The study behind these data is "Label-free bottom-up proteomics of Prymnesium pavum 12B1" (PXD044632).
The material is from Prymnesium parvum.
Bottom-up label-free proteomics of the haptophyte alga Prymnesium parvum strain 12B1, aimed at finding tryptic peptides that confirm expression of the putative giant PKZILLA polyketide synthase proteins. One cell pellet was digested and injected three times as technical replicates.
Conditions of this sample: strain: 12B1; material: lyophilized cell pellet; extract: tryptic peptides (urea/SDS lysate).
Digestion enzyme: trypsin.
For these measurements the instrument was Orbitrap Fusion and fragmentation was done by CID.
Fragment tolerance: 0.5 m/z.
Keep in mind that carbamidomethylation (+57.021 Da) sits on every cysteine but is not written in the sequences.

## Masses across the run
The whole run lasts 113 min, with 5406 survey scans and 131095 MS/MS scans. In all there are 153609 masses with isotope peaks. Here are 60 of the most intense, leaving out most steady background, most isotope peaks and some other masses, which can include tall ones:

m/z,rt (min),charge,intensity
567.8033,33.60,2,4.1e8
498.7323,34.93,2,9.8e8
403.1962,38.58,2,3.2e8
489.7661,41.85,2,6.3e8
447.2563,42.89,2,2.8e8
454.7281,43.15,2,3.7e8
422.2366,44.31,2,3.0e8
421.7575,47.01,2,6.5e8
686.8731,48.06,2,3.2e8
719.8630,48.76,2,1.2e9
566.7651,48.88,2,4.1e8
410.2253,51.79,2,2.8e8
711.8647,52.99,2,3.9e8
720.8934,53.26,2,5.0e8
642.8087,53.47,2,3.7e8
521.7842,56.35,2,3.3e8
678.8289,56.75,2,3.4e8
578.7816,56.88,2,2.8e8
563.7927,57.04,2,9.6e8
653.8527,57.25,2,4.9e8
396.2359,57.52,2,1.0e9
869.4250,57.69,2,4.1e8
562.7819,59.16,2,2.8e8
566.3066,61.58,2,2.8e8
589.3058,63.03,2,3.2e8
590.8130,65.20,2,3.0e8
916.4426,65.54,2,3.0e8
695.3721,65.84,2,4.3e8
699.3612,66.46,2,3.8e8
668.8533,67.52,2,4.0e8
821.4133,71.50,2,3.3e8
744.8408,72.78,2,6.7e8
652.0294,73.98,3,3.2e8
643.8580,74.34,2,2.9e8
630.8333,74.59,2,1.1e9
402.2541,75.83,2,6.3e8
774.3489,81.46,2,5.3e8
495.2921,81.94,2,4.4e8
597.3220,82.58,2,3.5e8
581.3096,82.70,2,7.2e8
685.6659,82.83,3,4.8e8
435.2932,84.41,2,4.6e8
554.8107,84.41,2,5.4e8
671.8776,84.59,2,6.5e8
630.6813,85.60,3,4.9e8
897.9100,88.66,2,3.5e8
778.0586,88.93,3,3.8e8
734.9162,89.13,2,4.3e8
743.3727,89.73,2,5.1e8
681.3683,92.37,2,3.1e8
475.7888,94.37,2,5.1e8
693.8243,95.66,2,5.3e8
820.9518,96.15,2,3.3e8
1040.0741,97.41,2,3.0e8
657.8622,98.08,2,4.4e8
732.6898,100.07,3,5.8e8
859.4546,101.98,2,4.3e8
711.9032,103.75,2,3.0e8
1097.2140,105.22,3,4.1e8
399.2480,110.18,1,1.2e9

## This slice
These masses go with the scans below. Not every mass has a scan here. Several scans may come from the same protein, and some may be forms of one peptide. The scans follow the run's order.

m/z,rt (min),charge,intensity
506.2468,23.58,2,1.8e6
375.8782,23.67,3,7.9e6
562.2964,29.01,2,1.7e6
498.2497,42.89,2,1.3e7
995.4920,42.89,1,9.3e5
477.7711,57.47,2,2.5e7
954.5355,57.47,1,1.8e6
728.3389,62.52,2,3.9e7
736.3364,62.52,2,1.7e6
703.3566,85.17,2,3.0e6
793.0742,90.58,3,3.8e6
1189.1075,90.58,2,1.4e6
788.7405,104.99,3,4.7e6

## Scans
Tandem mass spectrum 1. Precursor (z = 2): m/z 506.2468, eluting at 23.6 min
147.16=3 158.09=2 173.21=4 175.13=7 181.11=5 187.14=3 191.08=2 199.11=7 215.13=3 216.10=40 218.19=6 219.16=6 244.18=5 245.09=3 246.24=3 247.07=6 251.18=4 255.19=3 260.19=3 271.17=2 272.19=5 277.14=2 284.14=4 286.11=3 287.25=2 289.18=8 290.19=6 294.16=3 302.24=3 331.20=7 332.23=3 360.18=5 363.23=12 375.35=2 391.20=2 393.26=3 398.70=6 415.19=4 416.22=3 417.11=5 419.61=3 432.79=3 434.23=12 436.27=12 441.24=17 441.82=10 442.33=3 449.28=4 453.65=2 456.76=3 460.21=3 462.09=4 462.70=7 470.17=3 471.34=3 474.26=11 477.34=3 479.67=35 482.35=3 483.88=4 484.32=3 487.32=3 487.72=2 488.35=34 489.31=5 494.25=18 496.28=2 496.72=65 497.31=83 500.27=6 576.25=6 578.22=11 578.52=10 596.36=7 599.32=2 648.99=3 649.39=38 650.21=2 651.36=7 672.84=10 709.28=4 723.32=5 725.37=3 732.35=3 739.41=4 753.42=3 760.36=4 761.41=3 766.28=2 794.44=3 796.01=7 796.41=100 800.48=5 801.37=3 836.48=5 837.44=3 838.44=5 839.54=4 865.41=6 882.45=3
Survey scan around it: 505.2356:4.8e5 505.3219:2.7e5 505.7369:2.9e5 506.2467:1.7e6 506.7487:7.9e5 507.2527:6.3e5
Candidate: SQM[Oxidation]AAAFAAK (0.99)
Peak identities:
- 147.16: y1
- 218.19: y2
- 289.18: y3
- 436.27: y4
- 578.22: y6
- 649.39: y7
- 796.41: y8
- 216.10: b2
- 363.23: b3
- 434.23: b4
- 576.25: b6
- 723.32: b7
- 794.44: b8
- 865.41: b9
- 271.17: y3-H2O
- 272.19: y3-NH3
- 199.11: b2-NH3
- 417.11: b4-NH3
- 497.31: precursor-H2O++
- 650.21: y7 iso1

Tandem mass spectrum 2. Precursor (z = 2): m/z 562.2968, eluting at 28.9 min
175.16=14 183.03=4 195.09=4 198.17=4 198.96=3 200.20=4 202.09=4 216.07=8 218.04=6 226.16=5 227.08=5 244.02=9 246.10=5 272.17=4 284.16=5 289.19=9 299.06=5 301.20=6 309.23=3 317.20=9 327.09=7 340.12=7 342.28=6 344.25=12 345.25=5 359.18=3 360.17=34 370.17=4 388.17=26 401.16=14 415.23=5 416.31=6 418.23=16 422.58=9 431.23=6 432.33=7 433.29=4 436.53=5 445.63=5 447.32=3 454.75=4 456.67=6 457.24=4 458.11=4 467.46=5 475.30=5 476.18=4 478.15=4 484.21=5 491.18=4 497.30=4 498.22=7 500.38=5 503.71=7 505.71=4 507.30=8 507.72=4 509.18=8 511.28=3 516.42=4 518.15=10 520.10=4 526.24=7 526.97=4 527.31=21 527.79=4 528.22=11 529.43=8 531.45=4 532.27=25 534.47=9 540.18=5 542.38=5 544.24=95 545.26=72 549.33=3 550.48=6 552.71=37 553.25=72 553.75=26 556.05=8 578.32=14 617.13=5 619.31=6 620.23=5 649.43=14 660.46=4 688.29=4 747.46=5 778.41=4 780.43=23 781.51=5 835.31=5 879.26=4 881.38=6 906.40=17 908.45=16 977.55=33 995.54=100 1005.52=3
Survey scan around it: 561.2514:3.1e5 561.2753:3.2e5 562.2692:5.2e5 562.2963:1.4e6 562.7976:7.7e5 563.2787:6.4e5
Relative to scan 1, the neutral mass is about 112.10 Da heavier. The peaks in common include that scan's y3, y6 and y7. Moved by the same mass: that scan's b3 to 475.30 (b4 here), b6 to 688.29 (b7 here), b8 to 906.40 (b9 here), b9 to 977.55 (b10 here), y8 to 908.45 (y9 here).
Candidate: KSQMAAAFAAK (0.99)
Peak identities:
- 289.19: y3
- 507.30: y5
- 578.32: y6
- 649.43: y7
- 780.43: y8
- 908.45: y9
- 995.54: y10
- 216.07: b2
- 344.25: b3
- 475.30: b4
- 688.29: b7
- 906.40: b9
- 977.55: b10
- 200.20: y2-H2O
- 272.17: y3-NH3
- 198.17: b2-H2O
- 327.09: b3-NH3
- 457.24: b4-H2O
- 447.32: a4
- 418.23: y4-H2O or b8++
- 553.25: precursor-H2O++
- 781.51: y8 iso1

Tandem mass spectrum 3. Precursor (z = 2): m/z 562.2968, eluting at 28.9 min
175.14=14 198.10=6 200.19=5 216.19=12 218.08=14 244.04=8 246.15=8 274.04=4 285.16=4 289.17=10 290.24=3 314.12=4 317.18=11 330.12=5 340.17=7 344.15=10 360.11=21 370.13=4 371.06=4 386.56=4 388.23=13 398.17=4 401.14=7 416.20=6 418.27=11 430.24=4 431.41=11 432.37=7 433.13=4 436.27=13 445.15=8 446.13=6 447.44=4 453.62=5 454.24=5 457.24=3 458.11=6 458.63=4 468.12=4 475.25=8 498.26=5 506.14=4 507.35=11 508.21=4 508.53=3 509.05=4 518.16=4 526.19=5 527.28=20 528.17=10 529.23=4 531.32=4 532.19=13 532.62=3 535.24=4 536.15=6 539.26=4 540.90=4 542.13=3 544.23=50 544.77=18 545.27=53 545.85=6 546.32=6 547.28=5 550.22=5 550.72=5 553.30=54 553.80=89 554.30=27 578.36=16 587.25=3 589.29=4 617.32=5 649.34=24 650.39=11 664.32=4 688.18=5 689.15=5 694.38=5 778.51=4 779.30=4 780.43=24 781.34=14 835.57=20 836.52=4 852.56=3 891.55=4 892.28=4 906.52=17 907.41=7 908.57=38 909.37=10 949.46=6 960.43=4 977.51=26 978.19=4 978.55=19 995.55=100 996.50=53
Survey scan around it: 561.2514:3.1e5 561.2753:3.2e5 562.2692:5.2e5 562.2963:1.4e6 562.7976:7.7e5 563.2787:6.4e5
The same precursor as scan 2 and at about the same time. Shared peaks include that scan's b10, y3, y5, y6, y7, y8, y9 and y10.
Candidate: KSQMAAAFAAK (0.99)
Peak identities:
- 218.08: y2
- 289.17: y3
- 436.27: y4
- 507.35: y5
- 578.36: y6
- 649.34: y7
- 780.43: y8
- 908.57: y9
- 995.55: y10
- 216.19: b2
- 344.15: b3
- 475.25: b4
- 546.32: b5
- 617.32: b6
- 835.57: b8
- 906.52: b9
- 977.51: b10
- 200.19: y2-H2O
- 198.10: b2-H2O
- 457.24: b4-H2O
- 418.27: y4-H2O or b8++
- 553.30: precursor-H2O++
- 508.21: y5 iso1
- 650.39: y7 iso1
- 781.34: y8 iso1
- 836.52: b8 iso1
- 907.41: b9 iso1
- 909.37: y9 iso1
- 996.50: y10 iso1

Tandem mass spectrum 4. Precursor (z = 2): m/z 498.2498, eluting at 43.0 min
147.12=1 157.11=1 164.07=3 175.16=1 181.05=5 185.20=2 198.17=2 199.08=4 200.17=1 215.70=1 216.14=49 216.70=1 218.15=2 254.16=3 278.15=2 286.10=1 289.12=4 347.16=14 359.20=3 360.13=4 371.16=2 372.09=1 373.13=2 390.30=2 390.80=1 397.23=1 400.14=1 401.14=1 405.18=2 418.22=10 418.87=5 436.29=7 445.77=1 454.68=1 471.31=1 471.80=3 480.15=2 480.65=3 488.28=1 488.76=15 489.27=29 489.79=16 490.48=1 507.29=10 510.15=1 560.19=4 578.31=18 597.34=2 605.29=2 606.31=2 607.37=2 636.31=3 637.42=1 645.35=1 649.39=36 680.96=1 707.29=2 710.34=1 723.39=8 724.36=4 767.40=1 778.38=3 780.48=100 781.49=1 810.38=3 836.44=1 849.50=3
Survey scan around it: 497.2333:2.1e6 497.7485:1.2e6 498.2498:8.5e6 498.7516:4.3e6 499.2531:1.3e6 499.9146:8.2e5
Compared with scan 1, the neutral mass is about 15.99 Da lighter. Shared peaks include scan 1's b2, y3, y4, y6 and y7. Shifted by that mass: scan 1's b3 to 347.16, b4 to 418.22, b6 to 560.19, b7 to 707.29, b8 to 778.38.
Candidate: SQMAAAFAAK (0.99)
Peak identities:
- 289.12: y3
- 436.29: y4
- 507.29: y5
- 254.16: y5++
- 578.31: y6
- 649.39: y7
- 780.48: y8
- 216.14: b2
- 347.16: b3
- 418.22: b4
- 560.19: b6
- 707.29: b7
- 778.38: b8
- 849.50: b9
- 198.17: b2-H2O
- 199.08: b2-NH3
- 488.76: precursor-H2O++
- 781.49: y8 iso1

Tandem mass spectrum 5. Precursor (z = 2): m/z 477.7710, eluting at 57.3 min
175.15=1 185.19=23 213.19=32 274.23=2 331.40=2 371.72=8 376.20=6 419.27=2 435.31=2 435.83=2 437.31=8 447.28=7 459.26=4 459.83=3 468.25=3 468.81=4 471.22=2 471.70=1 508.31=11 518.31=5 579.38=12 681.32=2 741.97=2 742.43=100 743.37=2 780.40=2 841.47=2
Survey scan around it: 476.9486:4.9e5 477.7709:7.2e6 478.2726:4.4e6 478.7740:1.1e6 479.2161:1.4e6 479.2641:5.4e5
Candidate: IVYAAYVR (0.99)
Peak identities:
- 175.15: y1
- 274.23: y2
- 437.31: y3
- 508.31: y4
- 579.38: y5
- 742.43: y6
- 371.72: y6++
- 213.19: b2
- 376.20: b3
- 447.28: b4
- 518.31: b5
- 780.40: b7
- 185.19: a2
- 468.81: precursor-H2O++
- 743.37: y6 iso1

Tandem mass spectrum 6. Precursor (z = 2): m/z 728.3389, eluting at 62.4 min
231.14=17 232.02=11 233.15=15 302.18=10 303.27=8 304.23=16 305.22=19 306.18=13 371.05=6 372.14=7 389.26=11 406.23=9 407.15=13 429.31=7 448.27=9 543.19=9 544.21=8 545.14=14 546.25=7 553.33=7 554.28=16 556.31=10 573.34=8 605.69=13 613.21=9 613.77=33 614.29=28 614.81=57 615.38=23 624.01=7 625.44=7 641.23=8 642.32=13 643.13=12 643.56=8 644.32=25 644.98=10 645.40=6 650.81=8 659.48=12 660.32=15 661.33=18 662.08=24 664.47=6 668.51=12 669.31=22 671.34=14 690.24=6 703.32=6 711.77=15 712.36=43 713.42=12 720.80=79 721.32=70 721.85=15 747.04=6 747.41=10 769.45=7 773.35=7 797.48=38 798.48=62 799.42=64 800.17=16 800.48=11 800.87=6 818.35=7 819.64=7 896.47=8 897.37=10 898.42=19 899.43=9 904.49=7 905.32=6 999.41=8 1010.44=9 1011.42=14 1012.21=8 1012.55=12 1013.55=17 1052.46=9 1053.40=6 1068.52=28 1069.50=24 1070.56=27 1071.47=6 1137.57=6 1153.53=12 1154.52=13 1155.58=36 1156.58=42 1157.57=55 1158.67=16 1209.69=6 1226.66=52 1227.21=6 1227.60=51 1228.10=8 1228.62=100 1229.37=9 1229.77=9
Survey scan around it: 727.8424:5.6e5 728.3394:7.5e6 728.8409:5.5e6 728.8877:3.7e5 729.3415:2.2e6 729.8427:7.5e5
Candidate: MVASGNVEDFTSAK (0.90)
Peak identities:
- 305.22: y3
- 406.23: y4
- 553.33: y5
- 668.51: y6
- 797.48: y7
- 896.47: y8
- 1010.44: y9
- 1154.52: y11
- 613.77: y12++
- 231.14: b2
- 302.18: b3
- 389.26: b4
- 659.48: b7
- 1137.57: y11-NH3
- 371.05: b4-H2O
- 543.19: b6-NH3
- 641.23: b7-H2O
- 642.32: b7-NH3

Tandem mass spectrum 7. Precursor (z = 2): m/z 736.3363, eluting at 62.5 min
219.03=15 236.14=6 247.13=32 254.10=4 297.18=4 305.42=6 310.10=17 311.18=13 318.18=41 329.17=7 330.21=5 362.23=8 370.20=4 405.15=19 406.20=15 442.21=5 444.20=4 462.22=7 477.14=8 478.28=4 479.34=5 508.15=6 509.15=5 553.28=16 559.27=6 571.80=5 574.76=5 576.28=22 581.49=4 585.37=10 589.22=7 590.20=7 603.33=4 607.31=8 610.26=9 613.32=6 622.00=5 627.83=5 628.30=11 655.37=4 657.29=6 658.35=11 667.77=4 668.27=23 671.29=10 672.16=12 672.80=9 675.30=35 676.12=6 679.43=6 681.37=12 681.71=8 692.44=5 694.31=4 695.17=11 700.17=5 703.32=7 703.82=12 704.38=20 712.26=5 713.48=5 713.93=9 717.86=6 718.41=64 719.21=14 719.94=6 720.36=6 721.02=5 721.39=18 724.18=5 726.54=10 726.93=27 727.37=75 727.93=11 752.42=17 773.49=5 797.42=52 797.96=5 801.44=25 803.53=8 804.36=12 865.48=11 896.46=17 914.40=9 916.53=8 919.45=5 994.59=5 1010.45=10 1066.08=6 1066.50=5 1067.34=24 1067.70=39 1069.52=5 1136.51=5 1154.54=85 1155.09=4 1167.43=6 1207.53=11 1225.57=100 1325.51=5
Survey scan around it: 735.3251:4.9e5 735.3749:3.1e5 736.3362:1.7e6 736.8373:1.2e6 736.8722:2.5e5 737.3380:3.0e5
Compared with scan 6, the neutral mass is about 15.99 Da heavier. Shared peaks include scan 6's y4, y5, y6, y7, y8, y9, y11 and y12++. Moved by the same mass: scan 6's b2 to 247.13, b3 to 318.18, b4 to 405.15, b7 to 675.30.
Candidate: M[Oxidation]VASGNVEDFTSAK (0.99)
Peak identities:
- 406.20: y4
- 553.28: y5
- 668.27: y6
- 797.42: y7
- 896.46: y8
- 1010.45: y9
- 1067.70: y10
- 1154.54: y11
- 1225.57: y12
- 613.32: y12++
- 247.13: b2
- 318.18: b3
- 405.15: b4
- 462.22: b5
- 576.28: b6
- 675.30: b7
- 804.36: b8
- 919.45: b9
- 1066.50: b10
- 1167.43: b11
- 1325.51: b13
- 1136.51: y11-H2O
- 1207.53: y12-H2O
- 444.20: b5-H2O
- 559.27: b6-NH3
- 657.29: b7-H2O
- 658.35: b7-NH3
- 219.03: a2
- 727.37: precursor-H2O++
- 676.12: b7 iso1

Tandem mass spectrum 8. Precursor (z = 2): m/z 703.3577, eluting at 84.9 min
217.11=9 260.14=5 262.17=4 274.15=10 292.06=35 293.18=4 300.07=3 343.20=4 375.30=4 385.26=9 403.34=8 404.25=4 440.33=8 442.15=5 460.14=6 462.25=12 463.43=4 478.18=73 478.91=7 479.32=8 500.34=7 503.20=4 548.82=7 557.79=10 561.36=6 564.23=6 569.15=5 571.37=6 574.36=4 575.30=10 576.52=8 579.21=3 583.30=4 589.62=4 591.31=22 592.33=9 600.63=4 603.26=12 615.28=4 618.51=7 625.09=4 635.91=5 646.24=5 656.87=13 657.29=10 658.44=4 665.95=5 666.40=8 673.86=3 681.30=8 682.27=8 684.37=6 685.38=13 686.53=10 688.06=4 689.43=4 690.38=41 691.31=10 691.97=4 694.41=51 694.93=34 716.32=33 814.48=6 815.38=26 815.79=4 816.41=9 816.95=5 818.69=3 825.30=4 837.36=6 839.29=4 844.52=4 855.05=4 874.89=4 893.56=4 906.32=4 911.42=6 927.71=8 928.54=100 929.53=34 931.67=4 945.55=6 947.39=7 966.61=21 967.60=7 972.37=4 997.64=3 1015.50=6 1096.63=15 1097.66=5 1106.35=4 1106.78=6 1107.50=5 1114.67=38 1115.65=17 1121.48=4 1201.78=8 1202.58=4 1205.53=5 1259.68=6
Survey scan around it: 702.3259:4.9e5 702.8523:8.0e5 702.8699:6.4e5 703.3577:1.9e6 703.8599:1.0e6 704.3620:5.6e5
Candidate: TGVSASNVVISVSEG (0.99)
Peak identities:
- 292.06: y3
- 478.18: y5
- 591.31: y6
- 690.38: y7
- 503.20: b6
- 716.32: b8
- 815.38: b9
- 928.54: b10
- 1015.50: b11
- 1114.67: b12
- 1201.78: b13
- 274.15: y3-H2O
- 911.42: b10-NH3
- 1096.63: b12-H2O
- 694.41: precursor-H2O++
- 592.33: y6 iso1
- 691.31: y7 iso1
- 929.53: b10 iso1
- 1115.65: b12 iso1

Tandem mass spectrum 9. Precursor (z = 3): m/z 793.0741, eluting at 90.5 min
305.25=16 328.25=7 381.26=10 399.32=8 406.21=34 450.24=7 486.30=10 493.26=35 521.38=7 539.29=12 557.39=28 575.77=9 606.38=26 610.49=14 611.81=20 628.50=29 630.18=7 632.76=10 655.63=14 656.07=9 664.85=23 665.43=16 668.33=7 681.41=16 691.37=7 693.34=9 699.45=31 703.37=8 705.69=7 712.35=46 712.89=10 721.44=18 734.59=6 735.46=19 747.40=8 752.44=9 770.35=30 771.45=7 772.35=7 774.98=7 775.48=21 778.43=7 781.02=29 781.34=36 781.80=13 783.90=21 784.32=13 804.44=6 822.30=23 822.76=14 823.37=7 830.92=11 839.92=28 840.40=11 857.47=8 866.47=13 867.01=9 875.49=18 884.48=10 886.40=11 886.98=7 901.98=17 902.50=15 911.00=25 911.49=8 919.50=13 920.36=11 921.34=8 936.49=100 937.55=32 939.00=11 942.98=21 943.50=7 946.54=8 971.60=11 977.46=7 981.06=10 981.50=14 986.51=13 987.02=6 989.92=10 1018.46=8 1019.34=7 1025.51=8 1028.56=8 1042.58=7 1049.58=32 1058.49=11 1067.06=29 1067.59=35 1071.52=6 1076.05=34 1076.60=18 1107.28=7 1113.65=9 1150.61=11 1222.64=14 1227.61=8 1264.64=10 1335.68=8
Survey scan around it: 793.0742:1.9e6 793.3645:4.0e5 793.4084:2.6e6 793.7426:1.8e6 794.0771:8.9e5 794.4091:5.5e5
Candidate: IITASAAAANSAANTLNSELSTSAK (0.99)
Peak identities:
- 305.25: y3
- 406.21: y4
- 493.26: y5
- 606.38: y6
- 735.46: y7
- 936.49: y9
- 1049.58: y10
- 1150.61: y11
- 1264.64: y12
- 632.76: y12++
- 1335.68: y13
- 668.33: y13++
- 747.40: y15++
- 839.92: y17++
- 875.49: y18++
- 911.00: y19++
- 946.54: y20++
- 1076.05: y23++
- 328.25: b3
- 399.32: b4
- 486.30: b5
- 557.39: b6
- 628.50: b7
- 699.45: b8
- 884.48: b10
- 971.60: b11
- 1042.58: b12
- 1113.65: b13
- 1227.61: b14
- 664.85: b15++
- 721.44: b16++
- 778.43: b17++
- 886.40: b19++
- 942.98: b20++
- 986.51: b21++
- 919.50: y9-NH3
- 381.26: b4-H2O
- 681.41: b8-H2O
- 752.44: b9-H2O
- 712.35: b16-H2O++
- 1071.52: b23-H2O++
- 1107.28: b24-H2O++
- 866.47: b10-H2O or y18-H2O++
- 937.55: y9 iso1

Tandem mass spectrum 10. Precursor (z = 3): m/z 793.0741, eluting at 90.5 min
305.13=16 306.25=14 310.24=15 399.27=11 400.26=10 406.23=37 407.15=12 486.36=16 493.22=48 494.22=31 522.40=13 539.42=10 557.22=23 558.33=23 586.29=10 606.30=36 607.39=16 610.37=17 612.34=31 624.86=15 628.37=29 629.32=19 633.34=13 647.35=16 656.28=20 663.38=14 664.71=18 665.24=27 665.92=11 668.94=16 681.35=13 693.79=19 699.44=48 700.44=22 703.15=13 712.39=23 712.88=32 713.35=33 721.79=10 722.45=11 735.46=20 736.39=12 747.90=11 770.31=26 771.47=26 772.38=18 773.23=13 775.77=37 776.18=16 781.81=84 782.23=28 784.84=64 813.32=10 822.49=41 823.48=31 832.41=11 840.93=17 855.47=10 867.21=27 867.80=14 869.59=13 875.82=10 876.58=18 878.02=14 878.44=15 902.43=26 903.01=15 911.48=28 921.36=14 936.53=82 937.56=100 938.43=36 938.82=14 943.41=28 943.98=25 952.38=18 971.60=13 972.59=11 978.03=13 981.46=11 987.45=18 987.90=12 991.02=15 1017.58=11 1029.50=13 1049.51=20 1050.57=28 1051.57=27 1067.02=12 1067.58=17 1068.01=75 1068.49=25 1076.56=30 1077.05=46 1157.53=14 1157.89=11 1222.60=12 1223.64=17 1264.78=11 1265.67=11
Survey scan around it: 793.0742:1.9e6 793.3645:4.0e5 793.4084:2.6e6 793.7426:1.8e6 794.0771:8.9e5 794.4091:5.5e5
Same precursor as scan 9 and at about the same time. Shared peaks include that scan's y3, y4, y5, y6, y7, y9, y10 and y12.
Candidate: IITASAAAANSAANTLNSELSTSAK (0.99)
Peak identities:
- 305.13: y3
- 406.23: y4
- 493.22: y5
- 606.30: y6
- 735.46: y7
- 822.49: y8
- 936.53: y9
- 1049.51: y10
- 1264.78: y12
- 399.27: b4
- 486.36: b5
- 628.37: b7
- 699.44: b8
- 770.31: b9
- 971.60: b11
- 310.24: b3-H2O
- 610.37: b7-H2O
- 557.22: b6 or b13++
- 407.15: y4 iso1
- 607.39: y6 iso1
- 700.44: b8 iso1
- 736.39: y7 iso1
- 1265.67: y12 iso1

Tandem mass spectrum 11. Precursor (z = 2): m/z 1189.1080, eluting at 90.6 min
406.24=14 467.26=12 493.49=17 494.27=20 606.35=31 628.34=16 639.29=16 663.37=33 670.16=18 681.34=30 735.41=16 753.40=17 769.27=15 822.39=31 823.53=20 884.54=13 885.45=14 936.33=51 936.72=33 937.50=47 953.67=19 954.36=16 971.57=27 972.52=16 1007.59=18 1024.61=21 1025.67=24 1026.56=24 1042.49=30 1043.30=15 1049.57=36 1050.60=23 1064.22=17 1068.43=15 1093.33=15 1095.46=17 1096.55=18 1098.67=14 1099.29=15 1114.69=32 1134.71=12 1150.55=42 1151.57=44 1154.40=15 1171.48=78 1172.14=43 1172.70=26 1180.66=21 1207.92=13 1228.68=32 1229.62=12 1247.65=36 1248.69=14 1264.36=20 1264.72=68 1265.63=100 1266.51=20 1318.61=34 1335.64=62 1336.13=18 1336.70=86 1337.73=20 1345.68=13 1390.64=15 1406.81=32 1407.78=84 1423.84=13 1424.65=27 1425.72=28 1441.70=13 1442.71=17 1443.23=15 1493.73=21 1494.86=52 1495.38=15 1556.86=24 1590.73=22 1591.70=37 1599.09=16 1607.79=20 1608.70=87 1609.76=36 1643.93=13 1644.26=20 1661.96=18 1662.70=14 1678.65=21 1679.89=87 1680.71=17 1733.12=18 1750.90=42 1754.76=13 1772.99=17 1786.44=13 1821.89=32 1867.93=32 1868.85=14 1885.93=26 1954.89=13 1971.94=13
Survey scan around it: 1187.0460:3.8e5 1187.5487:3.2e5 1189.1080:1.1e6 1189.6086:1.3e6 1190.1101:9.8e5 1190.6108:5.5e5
The same neutral mass as scan 9, at another charge and at about the same time. Shared peaks include scan 9's y5, y6, y7, y9, y10, y11, y12 and y13.
Candidate: IITASAAAANSAANTLNSELSTSAK (0.99)
Peak identities:
- 406.24: y4
- 493.49: y5
- 606.35: y6
- 735.41: y7
- 822.39: y8
- 936.33: y9
- 1049.57: y10
- 1150.55: y11
- 1264.72: y12
- 1335.64: y13
- 1406.81: y14
- 1493.73: y15
- 1607.79: y16
- 1678.65: y17
- 628.34: b7
- 884.54: b10
- 971.57: b11
- 1042.49: b12
- 1441.70: b16
- 1971.94: b21
- 1590.73: y16-NH3
- 681.34: b8-H2O
- 953.67: b11-H2O
- 954.36: b11-NH3
- 1024.61: b12-H2O
- 1095.46: b13-H2O
- 1096.55: b13-NH3
- 1423.84: b16-H2O
- 1025.67: y22++ or b12-NH3
- 823.53: y8 iso1
- 972.52: b11 iso1
- 1043.30: b12 iso1
- 1050.60: y10 iso1

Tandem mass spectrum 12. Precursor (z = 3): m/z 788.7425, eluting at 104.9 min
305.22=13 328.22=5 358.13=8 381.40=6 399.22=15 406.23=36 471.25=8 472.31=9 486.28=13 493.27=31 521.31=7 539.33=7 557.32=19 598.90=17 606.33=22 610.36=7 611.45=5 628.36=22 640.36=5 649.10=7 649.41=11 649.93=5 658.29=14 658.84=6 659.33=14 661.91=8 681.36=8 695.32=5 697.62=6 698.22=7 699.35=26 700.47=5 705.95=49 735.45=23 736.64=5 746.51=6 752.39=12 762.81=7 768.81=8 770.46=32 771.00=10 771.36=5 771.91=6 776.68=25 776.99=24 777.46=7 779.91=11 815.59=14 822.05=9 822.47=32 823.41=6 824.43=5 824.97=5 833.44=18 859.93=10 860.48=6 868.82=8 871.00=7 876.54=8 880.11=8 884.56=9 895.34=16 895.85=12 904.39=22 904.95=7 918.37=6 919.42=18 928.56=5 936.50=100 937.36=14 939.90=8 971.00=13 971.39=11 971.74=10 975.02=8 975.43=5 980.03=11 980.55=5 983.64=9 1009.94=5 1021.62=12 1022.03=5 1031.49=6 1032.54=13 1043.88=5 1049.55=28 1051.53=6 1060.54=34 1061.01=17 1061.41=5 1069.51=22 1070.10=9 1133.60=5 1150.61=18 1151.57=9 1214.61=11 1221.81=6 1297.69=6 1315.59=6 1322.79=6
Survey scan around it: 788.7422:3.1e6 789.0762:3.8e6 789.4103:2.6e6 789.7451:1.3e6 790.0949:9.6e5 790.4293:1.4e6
Candidate: IITASAAAANSATATLNSELSTSAK (0.99)
Peak identities:
- 305.22: y3
- 406.23: y4
- 493.27: y5
- 606.33: y6
- 735.45: y7
- 822.47: y8
- 936.50: y9
- 1049.55: y10
- 1150.61: y11
- 1322.79: y13
- 661.91: y13++
- 833.44: y17++
- 868.82: y18++
- 904.39: y19++
- 939.90: y20++
- 983.64: y21++
- 1069.51: y23++
- 328.22: b3
- 399.22: b4
- 486.28: b5
- 557.32: b6
- 628.36: b7
- 699.35: b8
- 770.46: b9
- 884.56: b10
- 1214.61: b14
- 1315.59: b15
- 658.29: b15++
- 815.59: b18++
- 880.11: b19++
- 980.03: b21++
- 919.42: y9-NH3
- 1031.49: y10-H2O
- 1032.54: y10-NH3
- 1133.60: y11-NH3
- 859.93: y18-H2O++
- 1060.54: y23-H2O++
- 539.33: b6-H2O
- 610.36: b7-H2O
- 681.36: b8-H2O
- 752.39: b9-H2O
- 598.90: b14-H2O++
- 1297.69: b15-H2O
- 649.41: b15-H2O++
- 705.95: b16-H2O++
- 971.00: b21-H2O++
- 1021.62: b22-H2O++
- 700.47: b8 iso1
- 736.64: y7 iso1
- 823.41: y8 iso1
- 937.36: y9 iso1
- 1151.57: y11 iso1

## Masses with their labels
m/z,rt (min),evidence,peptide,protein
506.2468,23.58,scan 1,SQM[Oxidation]AAAFAAK,Uncharacterized protein (A0AB34JD70)
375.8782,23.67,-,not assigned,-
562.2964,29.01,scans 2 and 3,KSQMAAAFAAK,Uncharacterized protein (A0AB34JD70)
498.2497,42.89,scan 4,SQMAAAFAAK,Uncharacterized protein (A0AB34JD70)
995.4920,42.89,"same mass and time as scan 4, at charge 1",SQMAAAFAAK,Uncharacterized protein (A0AB34JD70)
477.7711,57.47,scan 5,IVYAAYVR,Uncharacterized protein (A0AB34JD70)
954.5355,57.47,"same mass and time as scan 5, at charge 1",IVYAAYVR,Uncharacterized protein (A0AB34JD70)
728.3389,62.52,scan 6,MVASGNVEDFTSAK,Uncharacterized protein (A0AB34JD70)
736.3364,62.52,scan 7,M[Oxidation]VASGNVEDFTSAK,Uncharacterized protein (A0AB34JD70)
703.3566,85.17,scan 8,TGVSASNVVISVSEG,Uncharacterized protein (A0AB34JD70)
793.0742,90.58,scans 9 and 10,IITASAAAANSAANTLNSELSTSAK,a variant or close relative of Uncharacterized protein (A0AB34JD70)
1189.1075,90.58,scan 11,IITASAAAANSAANTLNSELSTSAK,a variant or close relative of Uncharacterized protein (A0AB34JD70)
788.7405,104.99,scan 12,IITASAAAANSATATLNSELSTSAK,Uncharacterized protein (A0AB34JD70)

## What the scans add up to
- Scans 1, 2, 3, 4, 5, 6, 7, 8, 9, 10, 11 and 12: 7 peptides of Uncharacterized protein (AB1Y20_003060, A0AB34JD70) or of its close relatives.